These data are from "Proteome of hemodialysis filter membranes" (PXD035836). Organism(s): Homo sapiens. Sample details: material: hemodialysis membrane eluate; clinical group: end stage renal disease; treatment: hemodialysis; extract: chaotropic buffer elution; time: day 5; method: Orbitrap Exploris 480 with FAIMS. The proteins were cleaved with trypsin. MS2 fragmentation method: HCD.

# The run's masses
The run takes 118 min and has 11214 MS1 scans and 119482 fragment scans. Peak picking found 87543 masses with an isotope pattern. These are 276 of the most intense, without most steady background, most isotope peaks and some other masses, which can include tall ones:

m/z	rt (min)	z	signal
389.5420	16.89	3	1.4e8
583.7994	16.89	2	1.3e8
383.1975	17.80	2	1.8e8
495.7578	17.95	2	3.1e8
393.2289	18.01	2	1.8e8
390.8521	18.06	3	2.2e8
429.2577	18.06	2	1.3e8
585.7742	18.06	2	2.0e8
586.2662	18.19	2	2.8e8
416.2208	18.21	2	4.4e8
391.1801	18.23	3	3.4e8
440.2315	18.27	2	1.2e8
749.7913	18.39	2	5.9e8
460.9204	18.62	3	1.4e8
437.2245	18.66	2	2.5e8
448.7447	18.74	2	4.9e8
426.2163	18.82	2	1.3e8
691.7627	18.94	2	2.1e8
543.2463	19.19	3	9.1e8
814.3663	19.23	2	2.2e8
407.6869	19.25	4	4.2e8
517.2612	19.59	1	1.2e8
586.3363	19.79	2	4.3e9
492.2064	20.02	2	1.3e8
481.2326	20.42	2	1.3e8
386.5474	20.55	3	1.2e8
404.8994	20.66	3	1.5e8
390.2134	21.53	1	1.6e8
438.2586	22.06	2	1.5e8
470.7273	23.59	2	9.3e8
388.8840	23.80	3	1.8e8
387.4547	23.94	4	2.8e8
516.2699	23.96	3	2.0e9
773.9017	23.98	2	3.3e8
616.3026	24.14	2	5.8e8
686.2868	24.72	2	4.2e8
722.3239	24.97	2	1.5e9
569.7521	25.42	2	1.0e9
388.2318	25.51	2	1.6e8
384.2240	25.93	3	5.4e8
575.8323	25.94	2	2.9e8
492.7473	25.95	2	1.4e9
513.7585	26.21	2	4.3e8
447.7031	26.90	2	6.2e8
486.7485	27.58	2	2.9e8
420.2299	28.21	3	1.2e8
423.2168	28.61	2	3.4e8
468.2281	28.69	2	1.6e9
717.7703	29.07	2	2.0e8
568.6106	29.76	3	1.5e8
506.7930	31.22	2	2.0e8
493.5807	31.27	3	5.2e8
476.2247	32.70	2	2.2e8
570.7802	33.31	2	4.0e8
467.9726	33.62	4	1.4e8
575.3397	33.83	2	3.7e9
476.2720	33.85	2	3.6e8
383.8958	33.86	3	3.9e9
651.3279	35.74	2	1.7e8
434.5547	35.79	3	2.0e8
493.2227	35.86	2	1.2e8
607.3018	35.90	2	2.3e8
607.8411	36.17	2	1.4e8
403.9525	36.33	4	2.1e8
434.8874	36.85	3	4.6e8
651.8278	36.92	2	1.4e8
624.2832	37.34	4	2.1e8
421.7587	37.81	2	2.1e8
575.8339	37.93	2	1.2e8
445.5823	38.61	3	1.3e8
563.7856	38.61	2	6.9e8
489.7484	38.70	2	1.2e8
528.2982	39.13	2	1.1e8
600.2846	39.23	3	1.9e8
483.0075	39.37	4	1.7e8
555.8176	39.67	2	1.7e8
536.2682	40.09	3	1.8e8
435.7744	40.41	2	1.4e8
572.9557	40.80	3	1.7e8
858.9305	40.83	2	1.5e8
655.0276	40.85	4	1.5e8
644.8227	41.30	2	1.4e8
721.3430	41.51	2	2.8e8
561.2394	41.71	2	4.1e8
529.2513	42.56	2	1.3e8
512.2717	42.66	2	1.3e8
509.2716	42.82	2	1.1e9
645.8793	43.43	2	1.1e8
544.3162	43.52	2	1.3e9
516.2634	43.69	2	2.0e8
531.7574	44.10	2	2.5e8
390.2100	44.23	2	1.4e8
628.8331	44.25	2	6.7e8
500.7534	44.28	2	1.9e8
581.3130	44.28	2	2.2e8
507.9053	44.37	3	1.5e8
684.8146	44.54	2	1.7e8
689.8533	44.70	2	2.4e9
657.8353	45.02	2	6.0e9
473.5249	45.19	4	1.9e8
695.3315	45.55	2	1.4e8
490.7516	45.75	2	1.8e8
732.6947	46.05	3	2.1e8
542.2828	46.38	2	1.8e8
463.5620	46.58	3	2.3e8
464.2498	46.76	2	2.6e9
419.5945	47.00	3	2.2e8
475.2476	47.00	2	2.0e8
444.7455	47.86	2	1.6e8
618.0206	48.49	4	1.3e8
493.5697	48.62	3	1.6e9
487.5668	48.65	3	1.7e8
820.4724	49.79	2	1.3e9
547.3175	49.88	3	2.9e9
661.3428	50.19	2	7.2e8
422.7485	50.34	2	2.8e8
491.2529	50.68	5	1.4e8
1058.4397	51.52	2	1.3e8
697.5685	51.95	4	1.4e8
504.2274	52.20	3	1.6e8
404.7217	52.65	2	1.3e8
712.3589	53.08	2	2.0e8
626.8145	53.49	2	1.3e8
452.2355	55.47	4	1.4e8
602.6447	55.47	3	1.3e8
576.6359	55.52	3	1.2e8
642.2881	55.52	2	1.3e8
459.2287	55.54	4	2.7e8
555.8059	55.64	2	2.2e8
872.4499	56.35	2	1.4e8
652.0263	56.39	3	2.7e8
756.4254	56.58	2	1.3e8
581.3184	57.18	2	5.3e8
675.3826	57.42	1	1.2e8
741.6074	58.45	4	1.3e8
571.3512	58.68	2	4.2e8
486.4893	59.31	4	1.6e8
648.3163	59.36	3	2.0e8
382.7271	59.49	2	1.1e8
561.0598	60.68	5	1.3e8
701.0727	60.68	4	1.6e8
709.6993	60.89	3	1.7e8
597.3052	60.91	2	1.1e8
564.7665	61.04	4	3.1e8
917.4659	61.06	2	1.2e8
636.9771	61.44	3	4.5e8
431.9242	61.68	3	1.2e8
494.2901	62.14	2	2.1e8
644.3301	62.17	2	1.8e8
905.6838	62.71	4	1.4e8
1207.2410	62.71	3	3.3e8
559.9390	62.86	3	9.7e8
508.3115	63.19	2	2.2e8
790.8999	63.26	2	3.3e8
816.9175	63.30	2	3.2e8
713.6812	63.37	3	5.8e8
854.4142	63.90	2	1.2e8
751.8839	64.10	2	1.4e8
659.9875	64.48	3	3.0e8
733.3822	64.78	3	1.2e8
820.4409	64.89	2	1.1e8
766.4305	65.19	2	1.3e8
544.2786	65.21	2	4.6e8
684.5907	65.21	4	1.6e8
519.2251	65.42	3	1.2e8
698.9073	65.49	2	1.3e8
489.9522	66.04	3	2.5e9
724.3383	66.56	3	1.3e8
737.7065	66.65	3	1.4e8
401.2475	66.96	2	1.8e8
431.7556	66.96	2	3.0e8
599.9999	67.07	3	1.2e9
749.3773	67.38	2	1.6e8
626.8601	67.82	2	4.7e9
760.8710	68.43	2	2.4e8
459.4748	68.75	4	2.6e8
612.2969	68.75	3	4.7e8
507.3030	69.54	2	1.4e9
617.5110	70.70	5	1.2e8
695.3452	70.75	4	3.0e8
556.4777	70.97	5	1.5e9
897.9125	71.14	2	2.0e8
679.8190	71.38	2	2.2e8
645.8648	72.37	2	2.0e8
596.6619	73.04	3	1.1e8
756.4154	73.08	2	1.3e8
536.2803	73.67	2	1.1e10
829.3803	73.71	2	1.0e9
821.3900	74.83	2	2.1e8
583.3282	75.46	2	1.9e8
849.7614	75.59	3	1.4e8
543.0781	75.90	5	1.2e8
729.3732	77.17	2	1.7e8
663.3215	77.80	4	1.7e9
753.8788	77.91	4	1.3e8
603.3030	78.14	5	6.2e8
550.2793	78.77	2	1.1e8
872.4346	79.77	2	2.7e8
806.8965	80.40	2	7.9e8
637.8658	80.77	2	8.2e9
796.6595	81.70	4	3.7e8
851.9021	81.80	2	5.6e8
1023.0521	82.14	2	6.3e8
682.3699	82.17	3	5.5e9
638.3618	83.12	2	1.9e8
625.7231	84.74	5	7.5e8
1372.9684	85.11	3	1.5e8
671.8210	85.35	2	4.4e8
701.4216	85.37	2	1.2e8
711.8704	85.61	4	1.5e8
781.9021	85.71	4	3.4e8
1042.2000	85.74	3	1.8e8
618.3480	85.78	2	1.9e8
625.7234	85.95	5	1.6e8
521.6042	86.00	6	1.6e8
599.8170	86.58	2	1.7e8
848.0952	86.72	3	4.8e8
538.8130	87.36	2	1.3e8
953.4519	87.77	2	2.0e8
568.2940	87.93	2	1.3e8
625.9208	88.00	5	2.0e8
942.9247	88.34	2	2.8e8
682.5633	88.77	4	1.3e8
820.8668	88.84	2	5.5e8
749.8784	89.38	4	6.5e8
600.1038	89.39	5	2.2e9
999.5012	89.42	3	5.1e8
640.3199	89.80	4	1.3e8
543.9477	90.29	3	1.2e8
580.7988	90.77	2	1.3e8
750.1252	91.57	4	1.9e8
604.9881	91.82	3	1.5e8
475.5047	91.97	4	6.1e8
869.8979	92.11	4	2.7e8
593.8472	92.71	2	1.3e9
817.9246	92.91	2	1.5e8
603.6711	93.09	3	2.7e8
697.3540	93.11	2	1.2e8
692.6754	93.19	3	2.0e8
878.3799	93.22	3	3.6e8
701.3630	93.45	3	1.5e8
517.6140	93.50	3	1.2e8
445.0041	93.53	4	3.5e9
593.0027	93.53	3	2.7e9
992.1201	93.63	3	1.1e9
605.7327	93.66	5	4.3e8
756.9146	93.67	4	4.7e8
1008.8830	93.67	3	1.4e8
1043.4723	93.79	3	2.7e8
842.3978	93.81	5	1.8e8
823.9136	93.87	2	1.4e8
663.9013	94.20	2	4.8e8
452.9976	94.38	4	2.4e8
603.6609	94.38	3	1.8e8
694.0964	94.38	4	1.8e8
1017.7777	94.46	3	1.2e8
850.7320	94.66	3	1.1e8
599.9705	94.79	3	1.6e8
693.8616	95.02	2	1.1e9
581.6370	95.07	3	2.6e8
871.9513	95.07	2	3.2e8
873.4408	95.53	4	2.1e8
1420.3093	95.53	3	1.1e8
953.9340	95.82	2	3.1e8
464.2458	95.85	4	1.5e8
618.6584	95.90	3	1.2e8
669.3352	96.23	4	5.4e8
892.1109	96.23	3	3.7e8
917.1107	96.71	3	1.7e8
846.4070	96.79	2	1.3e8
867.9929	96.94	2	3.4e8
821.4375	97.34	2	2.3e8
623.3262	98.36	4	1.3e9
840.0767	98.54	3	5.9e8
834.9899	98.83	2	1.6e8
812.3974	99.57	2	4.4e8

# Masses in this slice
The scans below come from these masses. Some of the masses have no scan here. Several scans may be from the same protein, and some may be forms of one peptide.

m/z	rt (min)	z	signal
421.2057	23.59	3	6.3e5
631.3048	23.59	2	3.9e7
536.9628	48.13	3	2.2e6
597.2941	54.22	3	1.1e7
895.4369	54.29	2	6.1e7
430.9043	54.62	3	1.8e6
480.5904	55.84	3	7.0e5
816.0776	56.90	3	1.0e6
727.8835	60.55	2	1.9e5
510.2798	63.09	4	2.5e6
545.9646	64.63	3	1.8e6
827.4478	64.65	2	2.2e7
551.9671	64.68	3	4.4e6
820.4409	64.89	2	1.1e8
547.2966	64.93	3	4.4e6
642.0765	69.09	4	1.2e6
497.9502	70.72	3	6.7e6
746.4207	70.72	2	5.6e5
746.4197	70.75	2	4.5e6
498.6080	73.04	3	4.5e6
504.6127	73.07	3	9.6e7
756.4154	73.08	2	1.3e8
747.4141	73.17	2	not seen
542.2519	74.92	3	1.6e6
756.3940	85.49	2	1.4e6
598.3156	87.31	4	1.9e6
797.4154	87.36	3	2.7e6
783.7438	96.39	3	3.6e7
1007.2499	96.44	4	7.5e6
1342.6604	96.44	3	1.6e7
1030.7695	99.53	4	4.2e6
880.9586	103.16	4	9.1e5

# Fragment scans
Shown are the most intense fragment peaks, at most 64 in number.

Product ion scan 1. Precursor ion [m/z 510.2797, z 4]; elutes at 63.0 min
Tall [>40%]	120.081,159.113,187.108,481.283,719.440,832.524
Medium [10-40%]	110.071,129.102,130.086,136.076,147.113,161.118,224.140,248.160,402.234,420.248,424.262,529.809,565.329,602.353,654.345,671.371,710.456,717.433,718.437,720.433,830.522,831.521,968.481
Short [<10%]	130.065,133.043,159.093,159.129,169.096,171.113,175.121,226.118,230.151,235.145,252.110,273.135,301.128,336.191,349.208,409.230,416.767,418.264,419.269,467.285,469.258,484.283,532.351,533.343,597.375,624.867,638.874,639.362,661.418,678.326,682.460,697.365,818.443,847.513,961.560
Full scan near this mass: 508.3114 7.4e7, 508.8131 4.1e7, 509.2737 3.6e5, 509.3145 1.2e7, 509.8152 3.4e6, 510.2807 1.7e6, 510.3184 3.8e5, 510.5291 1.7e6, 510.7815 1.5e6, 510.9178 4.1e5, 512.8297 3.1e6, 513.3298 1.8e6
Best hit: unknown

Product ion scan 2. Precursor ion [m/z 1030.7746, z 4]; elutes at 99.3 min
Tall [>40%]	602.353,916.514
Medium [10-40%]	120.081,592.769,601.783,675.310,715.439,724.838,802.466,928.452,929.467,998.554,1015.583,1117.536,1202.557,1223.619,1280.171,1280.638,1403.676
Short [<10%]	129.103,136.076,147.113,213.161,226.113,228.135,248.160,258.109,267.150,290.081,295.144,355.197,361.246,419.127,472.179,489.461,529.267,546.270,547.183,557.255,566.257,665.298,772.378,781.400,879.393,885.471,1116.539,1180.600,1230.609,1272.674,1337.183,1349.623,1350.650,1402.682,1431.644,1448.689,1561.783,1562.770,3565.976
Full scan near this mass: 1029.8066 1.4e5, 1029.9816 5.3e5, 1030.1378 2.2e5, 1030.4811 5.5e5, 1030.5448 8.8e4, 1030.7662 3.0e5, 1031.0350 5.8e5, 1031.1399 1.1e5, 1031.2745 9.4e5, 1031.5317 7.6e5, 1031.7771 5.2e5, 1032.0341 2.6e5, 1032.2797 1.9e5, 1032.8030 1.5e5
Best hit: NNNEKDMALTAFVLISLQEAKDIC(+57.02)EEQVNSLPGSITK
How sure: 90%
Annotated peaks: 147.113 (y1); 248.160 (y2); 361.246 (y3); 602.353 (y6); 715.439 (y7); 802.466 (y8); 916.514 (y9); 1015.583 (y10); 1272.674 (y12); 472.179 (b4); 566.257 (b10^2+); 1202.557 (b11); 601.783 (b11^2+); 1349.623 (b12); 675.310 (b12^2+); 1448.689 (b13); 724.838 (b13^2+); 1561.783 (b14); 781.400 (b14^2+); 1223.619 (b22^2+); 1280.171 (b23^2+); 129.103 (y1-H2O); 998.554 (y10-NH3); 557.255 (b10-H2O^2+); 592.769 (b11-H2O^2+); 1431.644 (b13-NH3); 772.378 (b14-H2O^2+); 929.467 (b17-NH3^2+); 213.161 (internal-VL); 228.135 (internal-QV); 258.109 (internal-QE); 290.081 (internal-C(+57.02)E); 355.197 (internal-SLPG); 419.127 (internal-C(+57.02)EE); 547.183 (internal-C(+57.02)EEQ); 120.081 (imm. F)

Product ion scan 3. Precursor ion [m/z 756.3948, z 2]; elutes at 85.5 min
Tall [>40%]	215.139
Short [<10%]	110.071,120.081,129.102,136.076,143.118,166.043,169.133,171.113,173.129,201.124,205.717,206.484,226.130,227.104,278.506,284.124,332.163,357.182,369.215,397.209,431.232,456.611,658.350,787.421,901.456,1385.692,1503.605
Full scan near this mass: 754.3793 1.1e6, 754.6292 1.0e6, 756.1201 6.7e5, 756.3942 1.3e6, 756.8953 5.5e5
Best hit: TVMVNIENPEGIPV
How sure: 90%
Annotated peaks: 215.139 (y2); 201.124 (b2); 332.163 (b3); 431.232 (b4); 173.129 (a2); 143.118 (internal-GI-CO); 171.113 (internal-GI); 227.104 (internal-PE); 284.124 (internal-PEG); 397.209 (internal-PEGI)

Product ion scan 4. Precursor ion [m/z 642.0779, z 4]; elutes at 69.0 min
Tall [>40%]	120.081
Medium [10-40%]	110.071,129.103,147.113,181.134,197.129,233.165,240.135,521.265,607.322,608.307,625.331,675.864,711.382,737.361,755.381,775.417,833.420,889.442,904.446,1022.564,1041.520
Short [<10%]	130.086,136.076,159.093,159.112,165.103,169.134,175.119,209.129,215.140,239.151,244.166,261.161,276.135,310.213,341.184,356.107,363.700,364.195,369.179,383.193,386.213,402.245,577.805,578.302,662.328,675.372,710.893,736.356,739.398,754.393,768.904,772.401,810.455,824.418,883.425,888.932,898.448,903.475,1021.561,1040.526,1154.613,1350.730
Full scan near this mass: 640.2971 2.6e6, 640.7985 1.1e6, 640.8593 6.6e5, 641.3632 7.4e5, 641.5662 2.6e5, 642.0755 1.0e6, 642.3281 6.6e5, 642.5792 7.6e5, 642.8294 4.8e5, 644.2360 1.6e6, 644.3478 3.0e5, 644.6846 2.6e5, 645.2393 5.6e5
Best hit: QKPDGVFQEDAPVIHQ(+0.98)EMIGGLR
How sure: 98%
Annotated peaks: 175.119 (y1); 402.245 (y4); 775.417 (y7); 904.446 (y8); 1041.520 (y9); 521.265 (y9^2+); 1154.613 (y10); 577.805 (y10^2+); 1350.730 (y12); 675.864 (y12^2+); 711.382 (y13^2+); 768.904 (y14^2+); 833.420 (y15^2+); 625.331 (b6); 772.401 (b7); 824.418 (y15-H2O^2+); 888.932 (y16-NH3^2+); 1040.526 (y19-NH3^2+); 239.151 (b2-H2O); 240.135 (b2-NH3); 120.081 (b2-H2O^2+); 607.322 (b6-H2O); 608.307 (b6-NH3); 754.393 (b7-H2O); 755.381 (b7-NH3); 883.425 (b8-NH3); 169.134 (internal-PV-CO); 197.129 (internal-PV); 276.135 (internal-FQ); 310.213 (internal-PVI); 341.184 (internal-KPD); 369.179 (internal-PDGV); 383.193 (internal-DAPV); 110.071 (imm. H); 578.302 (y10^2+ M+1); 889.442 (y16-NH3^2+ M+1)

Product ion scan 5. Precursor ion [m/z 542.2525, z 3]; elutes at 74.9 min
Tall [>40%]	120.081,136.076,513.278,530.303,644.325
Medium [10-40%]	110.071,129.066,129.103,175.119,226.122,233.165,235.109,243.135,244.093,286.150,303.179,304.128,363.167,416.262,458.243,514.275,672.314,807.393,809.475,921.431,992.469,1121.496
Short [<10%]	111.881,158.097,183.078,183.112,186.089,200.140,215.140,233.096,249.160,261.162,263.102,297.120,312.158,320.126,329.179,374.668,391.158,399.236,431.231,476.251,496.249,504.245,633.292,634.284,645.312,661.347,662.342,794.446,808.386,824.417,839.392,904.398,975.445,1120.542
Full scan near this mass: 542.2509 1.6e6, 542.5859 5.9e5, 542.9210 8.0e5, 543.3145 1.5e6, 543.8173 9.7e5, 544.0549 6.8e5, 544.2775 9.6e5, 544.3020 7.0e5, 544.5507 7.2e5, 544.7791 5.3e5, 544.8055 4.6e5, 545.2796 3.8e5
Best hit: unassigned

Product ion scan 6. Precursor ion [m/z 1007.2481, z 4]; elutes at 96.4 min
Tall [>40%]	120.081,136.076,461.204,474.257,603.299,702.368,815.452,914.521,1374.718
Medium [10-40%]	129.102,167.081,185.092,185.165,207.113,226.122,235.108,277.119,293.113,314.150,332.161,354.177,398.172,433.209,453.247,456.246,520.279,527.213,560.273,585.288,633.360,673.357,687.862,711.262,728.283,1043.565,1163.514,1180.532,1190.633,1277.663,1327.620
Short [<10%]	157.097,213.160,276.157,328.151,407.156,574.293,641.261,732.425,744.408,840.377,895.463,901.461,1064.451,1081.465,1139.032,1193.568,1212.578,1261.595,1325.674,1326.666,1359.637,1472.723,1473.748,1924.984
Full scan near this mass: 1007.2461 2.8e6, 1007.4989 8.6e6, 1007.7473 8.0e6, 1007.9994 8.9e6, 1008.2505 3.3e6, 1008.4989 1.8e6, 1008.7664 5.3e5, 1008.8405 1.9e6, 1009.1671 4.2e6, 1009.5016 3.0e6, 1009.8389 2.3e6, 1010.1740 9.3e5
Best hit: AYYENSPQQVFSTEFEVKEYVLPSFEVIVEPTEK
How sure: 99%
Annotated peaks: 276.157 (y2); 474.257 (y4); 603.299 (y5); 702.368 (y6); 815.452 (y7); 914.521 (y8); 1043.565 (y9); 1190.633 (y10); 1277.663 (y11); 1374.718 (y12); 687.862 (y12^2+); 744.408 (y13^2+); 235.108 (b2); 398.172 (b3); 527.213 (b4); 641.261 (b5); 728.283 (b6); 1081.465 (b9); 1180.532 (b10); 1139.032 (b19^2+); 129.102 (y1-H2O); 456.246 (y4-H2O); 585.288 (y5-H2O); 711.262 (b6-NH3); 1163.514 (b10-NH3); 207.113 (a2); 157.097 (internal-SP-CO); 167.081 (internal-SP-H2O); 185.092 (internal-SP); 185.165 (internal-VL-CO); 213.160 (internal-VL); 277.119 (internal-EF); 293.113 (internal-YE); 314.150 (internal-PSF-H2O); 328.151 (internal-EPT); 332.161 (internal-PSF); 354.177 (internal-PQQ); 407.156 (internal-YEN); 453.247 (internal-PQQV); 461.204 (internal-PSFE); 520.279 (internal-VKEY); 560.273 (internal-PSFEV); 673.357 (internal-PSFEVI); 120.081 (imm. F); 136.076 (imm. Y)

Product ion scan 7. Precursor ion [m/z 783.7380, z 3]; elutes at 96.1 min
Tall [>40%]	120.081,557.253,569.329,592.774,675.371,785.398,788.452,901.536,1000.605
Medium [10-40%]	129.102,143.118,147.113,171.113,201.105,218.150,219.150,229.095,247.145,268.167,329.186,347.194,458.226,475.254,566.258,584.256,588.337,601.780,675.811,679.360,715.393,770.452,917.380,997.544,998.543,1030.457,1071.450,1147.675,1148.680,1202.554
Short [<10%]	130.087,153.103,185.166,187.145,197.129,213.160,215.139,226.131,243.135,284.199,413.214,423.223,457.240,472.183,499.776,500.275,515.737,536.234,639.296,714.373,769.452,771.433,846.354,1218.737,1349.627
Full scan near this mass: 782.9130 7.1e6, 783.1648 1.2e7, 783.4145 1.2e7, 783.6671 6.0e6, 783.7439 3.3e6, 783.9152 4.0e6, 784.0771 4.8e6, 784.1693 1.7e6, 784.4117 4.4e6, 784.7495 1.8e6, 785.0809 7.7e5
Compared with scan 2, the neutral mass is about 1770.88 Da lighter. The peaks in common include scan 2's b4, b10^2+, b11, b11^2+, b12 and y1.
Best hit: NNNEKDMALTAFVLISLQEAK
How sure: 90%
Annotated peaks: 147.113 (y1); 218.150 (y2); 347.194 (y3); 475.254 (y4); 588.337 (y5); 675.371 (y6); 788.452 (y7); 901.536 (y8); 1000.605 (y9); 1147.675 (y10); 229.095 (b2); 472.183 (b4); 846.354 (b7); 917.380 (b8); 1030.457 (b9); 515.737 (b9^2+); 566.258 (b10^2+); 1202.554 (b11); 601.780 (b11^2+); 1349.627 (b12); 129.102 (y1-H2O); 130.087 (y1-NH3); 329.186 (y3-H2O); 457.240 (y4-H2O); 458.226 (y4-NH3); 770.452 (y7-H2O); 771.433 (y7-NH3); 557.253 (b10-H2O^2+); 592.774 (b11-H2O^2+); 185.166 (internal-VL-CO); 187.145 (internal-LT-CO); 197.129 (internal-LT-H2O); 213.160 (internal-VL); 215.139 (internal-LT); 219.150 (internal-FV-CO); 247.145 (internal-FV); 120.081 (imm. F); 1148.680 (y10 M+1)
Looks chimeric with: AVLTIDEKGTEAAGAMFLEAIPMSIPPEVK (4+, m/z 782.92): 171.113 (b2); 284.199 (b3); 569.329 (y5); 769.452 (y7); 997.544 (y9)

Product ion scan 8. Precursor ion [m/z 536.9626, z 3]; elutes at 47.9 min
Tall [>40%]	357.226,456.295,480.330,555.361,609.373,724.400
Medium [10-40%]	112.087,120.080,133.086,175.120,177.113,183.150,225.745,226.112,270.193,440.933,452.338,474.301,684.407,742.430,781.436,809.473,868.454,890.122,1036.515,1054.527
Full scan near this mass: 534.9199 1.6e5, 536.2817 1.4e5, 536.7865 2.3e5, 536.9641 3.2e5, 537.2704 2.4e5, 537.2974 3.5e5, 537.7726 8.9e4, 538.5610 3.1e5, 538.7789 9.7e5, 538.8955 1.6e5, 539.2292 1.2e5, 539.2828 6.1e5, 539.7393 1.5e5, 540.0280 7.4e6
Best hit: RIPIEDGSGEVVLS(-18.01)R
How sure: 85%
Annotated peaks: 175.120 (y1); 357.226 (y3); 456.295 (y4); 555.361 (y5); 684.407 (y6); 270.193 (b2); 480.330 (b4); 609.373 (b5); 724.400 (b6); 868.454 (b8); 1054.527 (b10); 1036.515 (b10-H2O); 452.338 (a4); 112.087 (imm. R-NH3)

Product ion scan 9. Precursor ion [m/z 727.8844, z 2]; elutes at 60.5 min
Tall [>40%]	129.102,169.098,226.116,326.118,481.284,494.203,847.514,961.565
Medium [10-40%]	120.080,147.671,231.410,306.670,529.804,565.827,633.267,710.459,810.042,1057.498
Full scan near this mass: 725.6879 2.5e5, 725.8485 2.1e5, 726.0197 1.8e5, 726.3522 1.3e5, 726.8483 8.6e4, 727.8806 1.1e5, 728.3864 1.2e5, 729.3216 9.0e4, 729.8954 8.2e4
Best hit: VRVELLHNPAFC(+57.02)
How sure: 85%
Annotated peaks: 326.118 (y2); 494.203 (y4); 710.459 (b6); 847.514 (b7); 961.565 (b8); 481.284 (b8^2+); 529.804 (b9^2+); 169.098 (internal-PA); 120.080 (imm. F)

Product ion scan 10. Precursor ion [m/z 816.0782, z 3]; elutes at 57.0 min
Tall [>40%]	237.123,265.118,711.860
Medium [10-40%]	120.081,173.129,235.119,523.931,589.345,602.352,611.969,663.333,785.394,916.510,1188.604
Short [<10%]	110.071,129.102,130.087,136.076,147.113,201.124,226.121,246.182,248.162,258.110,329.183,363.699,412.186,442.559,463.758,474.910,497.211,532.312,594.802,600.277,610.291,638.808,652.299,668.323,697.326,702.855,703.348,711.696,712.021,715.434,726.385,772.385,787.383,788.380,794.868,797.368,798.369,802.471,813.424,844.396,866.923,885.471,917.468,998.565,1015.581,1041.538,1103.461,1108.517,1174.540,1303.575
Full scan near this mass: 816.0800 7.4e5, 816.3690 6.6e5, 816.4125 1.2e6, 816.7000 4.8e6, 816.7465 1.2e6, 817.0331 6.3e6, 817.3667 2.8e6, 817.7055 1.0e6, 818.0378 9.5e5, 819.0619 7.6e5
Relative to scan 2, the neutral mass is about 1673.86 Da lighter. Recurring here: scan 2's y1, y2, y6, y7, y8, y9 and y10.
Best hit: SLQEAKDIC(+57.02)EEQVNSLPGSITK
How sure: 99%
Annotated peaks: 147.113 (y1); 248.162 (y2); 602.352 (y6); 715.434 (y7); 802.471 (y8); 916.510 (y9); 1015.581 (y10); 201.124 (b2); 329.183 (b3); 772.385 (b7); 885.471 (b8); 1174.540 (b10); 1303.575 (b11); 652.299 (b11^2+); 129.102 (y1-H2O); 130.087 (y1-NH3); 173.129 (a2)

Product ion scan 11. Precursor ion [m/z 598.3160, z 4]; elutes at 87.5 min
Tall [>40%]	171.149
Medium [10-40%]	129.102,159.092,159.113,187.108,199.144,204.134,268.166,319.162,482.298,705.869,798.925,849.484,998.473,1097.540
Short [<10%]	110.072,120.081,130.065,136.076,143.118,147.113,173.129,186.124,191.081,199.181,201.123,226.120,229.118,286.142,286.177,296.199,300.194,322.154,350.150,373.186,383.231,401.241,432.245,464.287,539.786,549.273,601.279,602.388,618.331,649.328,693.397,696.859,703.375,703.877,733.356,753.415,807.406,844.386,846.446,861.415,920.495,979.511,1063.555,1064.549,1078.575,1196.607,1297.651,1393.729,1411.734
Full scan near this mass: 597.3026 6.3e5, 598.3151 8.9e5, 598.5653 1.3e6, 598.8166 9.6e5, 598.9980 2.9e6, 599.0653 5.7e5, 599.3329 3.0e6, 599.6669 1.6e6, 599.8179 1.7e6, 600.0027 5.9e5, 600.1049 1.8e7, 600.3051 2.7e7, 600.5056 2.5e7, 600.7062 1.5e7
Best hit: EVVADSVWVDVKDSC(+57.02)VGSLVVK
How sure: 90%
Annotated peaks: 147.113 (y1); 173.129 (y3^2+); 602.388 (y6); 1063.555 (y10); 703.375 (y13^2+); 229.118 (b2); 601.279 (b6); 129.102 (y1-H2O); 201.123 (a2); 300.194 (a3); 159.092 (imm. W); 703.877 (y13^2+ M+1)

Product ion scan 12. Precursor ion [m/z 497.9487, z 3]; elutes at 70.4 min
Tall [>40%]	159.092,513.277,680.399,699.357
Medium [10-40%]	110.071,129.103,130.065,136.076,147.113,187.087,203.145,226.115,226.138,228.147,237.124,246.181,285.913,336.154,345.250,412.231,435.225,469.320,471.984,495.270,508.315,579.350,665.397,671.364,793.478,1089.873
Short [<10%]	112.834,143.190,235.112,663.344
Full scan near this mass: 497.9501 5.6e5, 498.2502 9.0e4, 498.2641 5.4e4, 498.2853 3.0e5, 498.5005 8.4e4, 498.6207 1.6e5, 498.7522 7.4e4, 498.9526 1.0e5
Best hit: RAPSTWLTAYVVK
How sure: 99%
Annotated peaks: 147.113 (y1); 246.181 (y2); 345.250 (y3); 508.315 (y4); 579.350 (y5); 680.399 (y6); 793.478 (y7); 228.147 (b2); 412.231 (b4); 513.277 (b5); 699.357 (b6); 129.103 (y1-H2O); 495.270 (b5-H2O); 671.364 (a6); 336.154 (internal-TAY); 435.225 (internal-TAYV); 136.076 (imm. Y); 159.092 (imm. W)

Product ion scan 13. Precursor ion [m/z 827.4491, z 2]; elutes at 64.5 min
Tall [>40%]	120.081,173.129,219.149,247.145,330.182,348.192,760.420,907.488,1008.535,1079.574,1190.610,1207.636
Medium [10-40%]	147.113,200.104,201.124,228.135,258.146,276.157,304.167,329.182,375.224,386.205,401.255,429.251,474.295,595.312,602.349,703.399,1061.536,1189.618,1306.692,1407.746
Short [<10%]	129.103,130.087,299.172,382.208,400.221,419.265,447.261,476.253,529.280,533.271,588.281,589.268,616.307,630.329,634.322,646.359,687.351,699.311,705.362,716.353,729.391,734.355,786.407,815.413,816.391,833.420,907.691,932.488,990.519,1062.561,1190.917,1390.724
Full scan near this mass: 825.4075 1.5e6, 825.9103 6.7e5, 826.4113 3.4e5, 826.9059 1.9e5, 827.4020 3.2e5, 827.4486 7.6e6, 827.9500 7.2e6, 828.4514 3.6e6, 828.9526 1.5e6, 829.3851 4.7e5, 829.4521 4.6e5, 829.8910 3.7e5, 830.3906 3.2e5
Best hit: FVTVQATFGTQVVEK
How sure: 99%
Annotated peaks: 147.113 (y1); 276.157 (y2); 375.224 (y3); 474.295 (y4); 602.349 (y5); 703.399 (y6); 760.420 (y7); 907.488 (y8); 1008.535 (y9); 1079.574 (y10); 1207.636 (y11); 1306.692 (y12); 1407.746 (y13); 247.145 (b2); 348.192 (b3); 447.261 (b4); 646.359 (b6); 129.103 (y1-H2O); 130.087 (y1-NH3); 258.146 (y2-H2O); 990.519 (y9-H2O); 1062.561 (y10-NH3); 1189.618 (y11-H2O); 1190.610 (y11-NH3); 595.312 (y11-H2O^2+); 1390.724 (y13-NH3); 330.182 (b3-H2O); 429.251 (b4-H2O); 729.391 (b7-H2O); 219.149 (a2); 419.265 (a4); 173.129 (internal-VT-CO); 200.104 (internal-QA); 201.124 (internal-VT); 228.135 (internal-VQ); 299.172 (internal-VQA); 329.182 (internal-TVQ); 386.205 (internal-GTQV); 400.221 (internal-TVQA); 120.081 (imm. F)

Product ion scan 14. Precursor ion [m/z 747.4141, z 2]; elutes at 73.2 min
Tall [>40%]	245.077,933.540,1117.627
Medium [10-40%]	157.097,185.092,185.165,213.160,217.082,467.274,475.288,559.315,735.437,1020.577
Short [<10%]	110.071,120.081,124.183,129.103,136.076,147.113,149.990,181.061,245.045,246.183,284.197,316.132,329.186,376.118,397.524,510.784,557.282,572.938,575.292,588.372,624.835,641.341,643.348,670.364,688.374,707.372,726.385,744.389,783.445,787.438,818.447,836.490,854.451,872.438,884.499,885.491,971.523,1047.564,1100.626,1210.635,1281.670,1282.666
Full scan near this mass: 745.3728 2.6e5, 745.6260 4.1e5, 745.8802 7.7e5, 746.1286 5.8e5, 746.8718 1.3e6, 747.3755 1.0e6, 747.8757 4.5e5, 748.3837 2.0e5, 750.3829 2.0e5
Best hit: no confident match

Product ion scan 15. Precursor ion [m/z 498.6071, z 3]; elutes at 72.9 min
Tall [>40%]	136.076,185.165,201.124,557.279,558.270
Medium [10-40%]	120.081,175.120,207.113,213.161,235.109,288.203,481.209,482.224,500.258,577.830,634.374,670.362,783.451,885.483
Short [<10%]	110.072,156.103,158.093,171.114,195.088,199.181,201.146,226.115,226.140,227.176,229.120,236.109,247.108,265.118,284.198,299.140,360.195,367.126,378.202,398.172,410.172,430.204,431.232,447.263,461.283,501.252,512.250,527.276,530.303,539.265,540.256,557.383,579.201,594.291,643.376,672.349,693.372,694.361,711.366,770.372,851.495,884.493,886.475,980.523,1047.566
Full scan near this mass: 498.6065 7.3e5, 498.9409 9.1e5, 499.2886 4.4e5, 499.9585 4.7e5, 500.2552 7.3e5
Best hit: LVAYYTLIGAS(-18.01)GQR
How sure: 80%
Annotated peaks: 175.120 (y1); 360.195 (y3); 500.258 (y5); 557.279 (y6); 670.362 (y7); 783.451 (y8); 884.493 (y9); 1047.566 (y10); 213.161 (b2); 284.198 (b3); 447.263 (b4); 711.366 (b6); 158.093 (y1-NH3); 539.265 (y6-H2O); 540.256 (y6-NH3); 693.372 (b6-H2O); 185.165 (a2); 171.114 (internal-VA); 199.181 (internal-LI-CO); 207.113 (internal-AY-CO); 227.176 (internal-LI); 235.109 (internal-AY); 247.108 (internal-YT-H2O); 265.118 (internal-YT); 378.202 (internal-YTL); 398.172 (internal-AYY); 136.076 (imm. Y)

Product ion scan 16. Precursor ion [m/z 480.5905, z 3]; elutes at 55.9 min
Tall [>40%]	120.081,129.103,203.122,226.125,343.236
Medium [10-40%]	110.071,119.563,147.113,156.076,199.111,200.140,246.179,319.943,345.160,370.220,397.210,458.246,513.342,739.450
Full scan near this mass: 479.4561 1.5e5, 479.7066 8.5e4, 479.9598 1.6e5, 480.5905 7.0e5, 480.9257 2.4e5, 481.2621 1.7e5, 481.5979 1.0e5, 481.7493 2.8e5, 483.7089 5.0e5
Best hit: MVNIENPEGIPVK
How sure: 99%
Annotated peaks: 147.113 (y1); 246.179 (y2); 343.236 (y3); 513.342 (y5); 370.220 (y7^2+); 345.160 (b3); 458.246 (b4); 129.103 (y1-H2O); 203.122 (a2); 397.210 (internal-PEGI)

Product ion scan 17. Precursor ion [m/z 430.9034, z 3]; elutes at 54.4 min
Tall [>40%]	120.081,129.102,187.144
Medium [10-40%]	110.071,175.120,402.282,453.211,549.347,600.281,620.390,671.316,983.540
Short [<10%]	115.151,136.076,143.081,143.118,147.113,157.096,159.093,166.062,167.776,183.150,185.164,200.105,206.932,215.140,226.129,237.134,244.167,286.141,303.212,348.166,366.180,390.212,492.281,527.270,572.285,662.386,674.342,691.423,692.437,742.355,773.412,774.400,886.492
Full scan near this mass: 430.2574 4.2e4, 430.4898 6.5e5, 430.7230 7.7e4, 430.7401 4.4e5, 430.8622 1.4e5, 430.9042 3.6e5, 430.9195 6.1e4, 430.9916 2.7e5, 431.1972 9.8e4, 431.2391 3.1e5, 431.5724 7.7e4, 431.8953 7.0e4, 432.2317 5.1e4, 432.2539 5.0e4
Best hit: QPSS(-18.01)AFAAFVKR
How sure: 50%
Other candidates: QPS(-18.01)SAFAAFVKR, probability 35%
The peaks do not settle the modification site.
Annotated peaks (best match): 175.120 (y1); 303.212 (y2); 402.282 (y3); 549.347 (y4); 620.390 (y5); 691.423 (y6); 453.211 (b5); 600.281 (b6); 671.316 (b7); 742.355 (b8); 572.285 (a6); 120.081 (imm. F)

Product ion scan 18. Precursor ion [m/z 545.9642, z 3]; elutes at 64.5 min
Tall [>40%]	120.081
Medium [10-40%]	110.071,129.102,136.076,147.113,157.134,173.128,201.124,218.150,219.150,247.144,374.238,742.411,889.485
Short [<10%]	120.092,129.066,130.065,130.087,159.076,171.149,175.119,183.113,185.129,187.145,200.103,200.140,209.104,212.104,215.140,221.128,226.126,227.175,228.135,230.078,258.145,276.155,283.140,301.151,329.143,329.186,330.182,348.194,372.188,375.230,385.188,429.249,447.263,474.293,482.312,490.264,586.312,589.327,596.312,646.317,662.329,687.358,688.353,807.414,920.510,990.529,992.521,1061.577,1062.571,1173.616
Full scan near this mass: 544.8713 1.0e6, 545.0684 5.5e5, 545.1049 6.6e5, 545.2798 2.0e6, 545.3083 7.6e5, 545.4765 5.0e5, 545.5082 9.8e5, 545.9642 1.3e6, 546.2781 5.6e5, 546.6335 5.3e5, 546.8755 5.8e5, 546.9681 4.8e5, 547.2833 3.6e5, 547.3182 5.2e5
Against scan 13, the neutral mass is about 18.01 Da lighter. Recurring here: scan 13's b2, b3, b4, y1, y2, y3 and y4. Moved by the same mass: scan 13's y7 to 742.411, y8 to 889.485, y9 to 990.529, y10 to 1061.577.
Best hit: FVTVQATFGT(-18.01)QVVEK
How sure: 85%
Annotated peaks: 147.113 (y1); 276.155 (y2); 375.230 (y3); 474.293 (y4); 742.411 (y7); 889.485 (y8); 990.529 (y9); 1061.577 (y10); 247.144 (b2); 348.194 (b3); 447.263 (b4); 129.102 (y1-H2O); 130.087 (y1-NH3); 258.145 (y2-H2O); 586.312 (y11-H2O^2+); 330.182 (b3-H2O); 429.249 (b4-H2O); 219.150 (a2); 173.128 (internal-VT-CO); 183.113 (internal-VT-H2O); 200.103 (internal-QA); 200.140 (internal-VQ-CO); 201.124 (internal-VT); 212.104 (internal-T(-18.01)Q); 228.135 (internal-VQ); 283.140 (internal-QAT-H2O); 301.151 (internal-QAT); 329.186 (internal-TVQ); 120.081 (imm. F)

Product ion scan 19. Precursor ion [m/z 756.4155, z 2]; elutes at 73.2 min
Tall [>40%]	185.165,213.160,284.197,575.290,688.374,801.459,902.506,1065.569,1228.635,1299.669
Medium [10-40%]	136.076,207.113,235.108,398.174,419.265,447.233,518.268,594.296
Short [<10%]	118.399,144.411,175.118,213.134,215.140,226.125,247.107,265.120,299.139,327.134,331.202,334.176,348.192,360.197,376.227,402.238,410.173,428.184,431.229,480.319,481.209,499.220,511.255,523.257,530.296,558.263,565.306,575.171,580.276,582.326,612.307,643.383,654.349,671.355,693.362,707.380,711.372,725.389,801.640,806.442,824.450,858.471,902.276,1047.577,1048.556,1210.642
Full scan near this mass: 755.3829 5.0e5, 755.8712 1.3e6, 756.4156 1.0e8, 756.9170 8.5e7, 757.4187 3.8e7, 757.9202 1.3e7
Best hit: LVAYYTLIGASGQR
How sure: 99%
Annotated peaks: 175.118 (y1); 360.197 (y3); 447.233 (y4); 518.268 (y5); 575.290 (y6); 688.374 (y7); 801.459 (y8); 902.506 (y9); 1065.569 (y10); 1228.635 (y11); 1299.669 (y12); 213.160 (b2); 284.197 (b3); 711.372 (b6); 824.450 (b7); 558.263 (y6-NH3); 693.362 (b6-H2O); 806.442 (b7-H2O); 185.165 (a2); 207.113 (internal-AY-CO); 215.140 (internal-TL); 235.108 (internal-AY); 247.107 (internal-YT-H2O); 265.120 (internal-YT); 299.139 (internal-YY-CO); 327.134 (internal-YY); 334.176 (internal-VAY); 398.174 (internal-AYY); 410.173 (internal-YYT-H2O); 428.184 (internal-YYT); 499.220 (internal-AYYT); 136.076 (imm. Y)

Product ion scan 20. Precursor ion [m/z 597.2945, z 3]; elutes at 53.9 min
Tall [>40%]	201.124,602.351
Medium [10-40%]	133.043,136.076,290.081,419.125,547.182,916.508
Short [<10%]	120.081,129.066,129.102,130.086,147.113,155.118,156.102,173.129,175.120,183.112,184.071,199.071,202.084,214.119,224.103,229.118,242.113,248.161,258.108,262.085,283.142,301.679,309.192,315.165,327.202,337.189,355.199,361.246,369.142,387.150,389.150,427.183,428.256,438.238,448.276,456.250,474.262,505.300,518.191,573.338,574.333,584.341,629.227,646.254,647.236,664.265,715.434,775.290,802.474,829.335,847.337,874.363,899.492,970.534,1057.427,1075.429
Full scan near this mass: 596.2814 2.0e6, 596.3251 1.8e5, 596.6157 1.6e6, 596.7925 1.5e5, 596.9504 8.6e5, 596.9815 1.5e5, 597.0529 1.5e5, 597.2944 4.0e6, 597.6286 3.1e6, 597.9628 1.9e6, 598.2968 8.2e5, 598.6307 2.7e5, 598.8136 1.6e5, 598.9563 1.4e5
Against scan 10, the neutral mass is about 656.35 Da lighter. Recurring here: scan 10's y1, y2, y6, y7, y8 and y9. Moved by the same mass: scan 10's b8 to 229.118 (b2 here), b10 to 518.191 (b4 here), b11 to 647.236 (b5 here).
Best hit: DIC(+57.02)EEQVNSLPGSITK
How sure: 99%
Annotated peaks: 147.113 (y1); 248.161 (y2); 361.246 (y3); 448.276 (y4); 505.300 (y5); 602.351 (y6); 301.679 (y6^2+); 715.434 (y7); 802.474 (y8); 916.508 (y9); 229.118 (b2); 389.150 (b3); 518.191 (b4); 647.236 (b5); 775.290 (b6); 874.363 (b7); 1075.429 (b9); 129.102 (y1-H2O); 130.086 (y1-NH3); 584.341 (y6-H2O); 899.492 (y9-NH3); 629.227 (b5-H2O); 1057.427 (b9-H2O); 201.124 (a2); 184.071 (internal-NS-H2O); 202.084 (internal-NS); 214.119 (internal-VN); 224.103 (internal-PGS-H2O); 242.113 (internal-PGS); 258.108 (internal-EQ); 262.085 (internal-C(+57.02)E-CO); 290.081 (internal-C(+57.02)E); 315.165 (internal-NSL); 355.199 (internal-SLPG); 369.142 (internal-EEQ-H2O); 387.150 (internal-EEQ); 419.125 (internal-C(+57.02)EE); 547.182 (internal-C(+57.02)EEQ); 133.043 (imm. C(cam))

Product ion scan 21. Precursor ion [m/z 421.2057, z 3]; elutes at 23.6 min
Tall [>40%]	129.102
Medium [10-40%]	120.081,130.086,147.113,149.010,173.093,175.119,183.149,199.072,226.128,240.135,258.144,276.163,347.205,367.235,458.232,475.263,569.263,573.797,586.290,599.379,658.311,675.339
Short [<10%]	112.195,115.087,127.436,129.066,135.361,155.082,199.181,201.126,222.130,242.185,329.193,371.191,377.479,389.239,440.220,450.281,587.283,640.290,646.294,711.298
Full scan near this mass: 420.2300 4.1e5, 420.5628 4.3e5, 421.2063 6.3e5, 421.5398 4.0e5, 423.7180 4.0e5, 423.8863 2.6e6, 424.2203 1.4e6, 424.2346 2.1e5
Best hit: QELSEAEQATR
How sure: 99%
Annotated peaks: 175.119 (y1); 276.163 (y2); 347.205 (y3); 475.263 (y4); 675.339 (y6); 371.191 (b3); 458.232 (b4); 658.311 (b6); 329.193 (y3-H2O); 586.290 (y5-H2O); 587.283 (y5-NH3); 440.220 (b4-H2O); 569.263 (b5-H2O); 640.290 (b6-H2O)

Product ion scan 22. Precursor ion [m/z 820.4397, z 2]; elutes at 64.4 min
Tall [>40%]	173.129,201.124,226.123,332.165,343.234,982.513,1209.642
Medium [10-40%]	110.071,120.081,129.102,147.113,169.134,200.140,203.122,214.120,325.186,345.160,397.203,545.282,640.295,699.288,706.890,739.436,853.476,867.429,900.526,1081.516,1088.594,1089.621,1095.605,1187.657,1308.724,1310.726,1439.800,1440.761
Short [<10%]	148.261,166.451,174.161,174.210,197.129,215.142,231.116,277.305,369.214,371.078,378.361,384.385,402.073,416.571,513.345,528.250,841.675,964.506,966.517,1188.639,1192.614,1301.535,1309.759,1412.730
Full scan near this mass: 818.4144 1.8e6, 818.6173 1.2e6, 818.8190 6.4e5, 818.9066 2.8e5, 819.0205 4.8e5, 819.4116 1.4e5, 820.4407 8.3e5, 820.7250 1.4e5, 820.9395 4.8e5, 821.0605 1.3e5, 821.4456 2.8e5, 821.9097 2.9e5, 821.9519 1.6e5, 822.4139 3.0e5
Relative to scan 3, the neutral mass is about 128.09 Da heavier. Recurring here: that scan's b2 and b3. Moved by the same mass: that scan's y2 to 343.234 (y3 here).
Best hit: TVMVNIENPEGIPVK
How sure: 99%
Annotated peaks: 147.113 (y1); 343.234 (y3); 513.345 (y5); 739.436 (y7); 853.476 (y8); 982.513 (y9); 1095.605 (y10); 1209.642 (y11); 1308.724 (y12); 201.124 (b2); 332.165 (b3); 545.282 (b5); 129.102 (y1-H2O); 964.506 (y9-H2O); 1192.614 (y11-NH3); 528.250 (b5-NH3); 173.129 (a2); 169.134 (internal-PV-CO); 197.129 (internal-PV); 203.122 (internal-VM-CO); 214.120 (internal-VN); 231.116 (internal-VM); 345.160 (internal-MVN)

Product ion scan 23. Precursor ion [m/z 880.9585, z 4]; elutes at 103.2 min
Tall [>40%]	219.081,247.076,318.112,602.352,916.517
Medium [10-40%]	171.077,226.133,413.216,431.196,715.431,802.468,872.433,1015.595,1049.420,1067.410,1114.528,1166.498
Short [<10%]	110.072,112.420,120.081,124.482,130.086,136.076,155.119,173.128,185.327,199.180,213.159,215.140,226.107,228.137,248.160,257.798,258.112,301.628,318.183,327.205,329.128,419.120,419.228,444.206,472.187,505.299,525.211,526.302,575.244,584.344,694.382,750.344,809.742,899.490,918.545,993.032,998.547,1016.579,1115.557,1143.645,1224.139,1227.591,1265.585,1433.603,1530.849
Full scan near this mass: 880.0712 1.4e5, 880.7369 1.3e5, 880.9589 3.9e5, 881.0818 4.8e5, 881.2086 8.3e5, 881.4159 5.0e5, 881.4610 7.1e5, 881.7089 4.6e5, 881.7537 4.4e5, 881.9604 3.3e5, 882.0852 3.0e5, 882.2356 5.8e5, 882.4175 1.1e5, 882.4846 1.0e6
Against scan 2, this peptide measures about 599.26 Da lighter. Recurring here: scan 2's y2, y6, y7, y8, y9 and y10. Moved by the same mass: that scan's b12 to 750.344 (b7 here).
Best hit: DMALTAFVLISLQEAKDIC(+57.02)EEQVNSLPGSITK
How sure: 90%
Annotated peaks: 248.160 (y2); 505.299 (y5); 602.352 (y6); 715.431 (y7); 802.468 (y8); 916.517 (y9); 1015.595 (y10); 1143.645 (y11); 247.076 (b2); 318.112 (b3); 431.196 (b4); 750.344 (b7); 130.086 (y1-NH3); 584.344 (y6-H2O); 899.490 (y9-NH3); 998.547 (y10-NH3); 219.081 (a2); 213.159 (internal-VL); 215.140 (internal-LT); 228.137 (internal-QV); 318.183 (internal-AFV); 419.228 (internal-TAFV); 120.081 (imm. F)

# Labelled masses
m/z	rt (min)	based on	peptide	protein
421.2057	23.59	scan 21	QELSEAEQATR	C3
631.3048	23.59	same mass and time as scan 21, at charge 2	QELSEAEQATR	C3
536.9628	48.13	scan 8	RIPIEDGSGEVVLS(-18.01)R	C3
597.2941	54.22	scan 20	DIC(+57.02)EEQVNSLPGSITK	C3
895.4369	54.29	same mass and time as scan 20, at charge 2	DIC(+57.02)EEQVNSLPGSITK	C3
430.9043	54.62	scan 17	QPSS(-18.01)AFAAFVKR (site uncertain)	C3
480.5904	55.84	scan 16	MVNIENPEGIPVK	C3
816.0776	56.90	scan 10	SLQEAKDIC(+57.02)EEQVNSLPGSITK	C3
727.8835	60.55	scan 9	VRVELLHNPAFC(+57.02)	C3
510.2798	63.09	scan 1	unassigned	-
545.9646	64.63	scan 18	FVTVQATFGT(-18.01)QVVEK	C3
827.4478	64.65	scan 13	FVTVQATFGTQVVEK	C3
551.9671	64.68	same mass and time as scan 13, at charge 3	FVTVQATFGTQVVEK	C3
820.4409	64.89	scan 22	TVMVNIENPEGIPVK	C3
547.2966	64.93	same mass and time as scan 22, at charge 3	TVMVNIENPEGIPVK	C3
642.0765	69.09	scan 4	QKPDGVFQEDAPVIHQ(+0.98)EMIGGLR	C3
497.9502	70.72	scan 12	RAPSTWLTAYVVK	C3
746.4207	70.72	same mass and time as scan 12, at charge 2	RAPSTWLTAYVVK	C3
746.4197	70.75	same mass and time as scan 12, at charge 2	RAPSTWLTAYVVK	C3
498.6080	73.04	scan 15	LVAYYTLIGAS(-18.01)GQR (uncertain)	C3, if the peptide is right
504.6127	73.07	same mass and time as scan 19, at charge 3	LVAYYTLIGASGQR	C3
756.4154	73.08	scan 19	LVAYYTLIGASGQR	C3
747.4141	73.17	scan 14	unassigned	-
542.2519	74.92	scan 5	unassigned	-
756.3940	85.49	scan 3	TVMVNIENPEGIPV	C3
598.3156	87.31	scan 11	EVVADSVWVDVKDSC(+57.02)VGSLVVK	C3
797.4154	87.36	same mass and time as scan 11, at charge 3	EVVADSVWVDVKDSC(+57.02)VGSLVVK	C3
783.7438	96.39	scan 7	NNNEKDMALTAFVLISLQEAK	C3
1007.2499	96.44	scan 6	AYYENSPQQVFSTEFEVKEYVLPSFEVIVEPTEK	C3
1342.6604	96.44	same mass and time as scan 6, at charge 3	AYYENSPQQVFSTEFEVKEYVLPSFEVIVEPTEK	C3
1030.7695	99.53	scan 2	NNNEKDMALTAFVLISLQEAKDIC(+57.02)EEQVNSLPGSITK	C3
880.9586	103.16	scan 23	DMALTAFVLISLQEAKDIC(+57.02)EEQVNSLPGSITK	C3

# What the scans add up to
- Scans 2, 3, 4, 6, 7, 8, 9, 10, 11, 12, 13, 16, 17, 18, 19, 20, 21, 22 and 23: 18 peptides of Complement C3 (C3, P01024). These scans cover residues 105-119, 162-176, 208-241, 290-304, 429-439, 531-566, 862-873, 1061-1084 and 1112-1171 of its 1663 residues. Scan 15 may belong here too.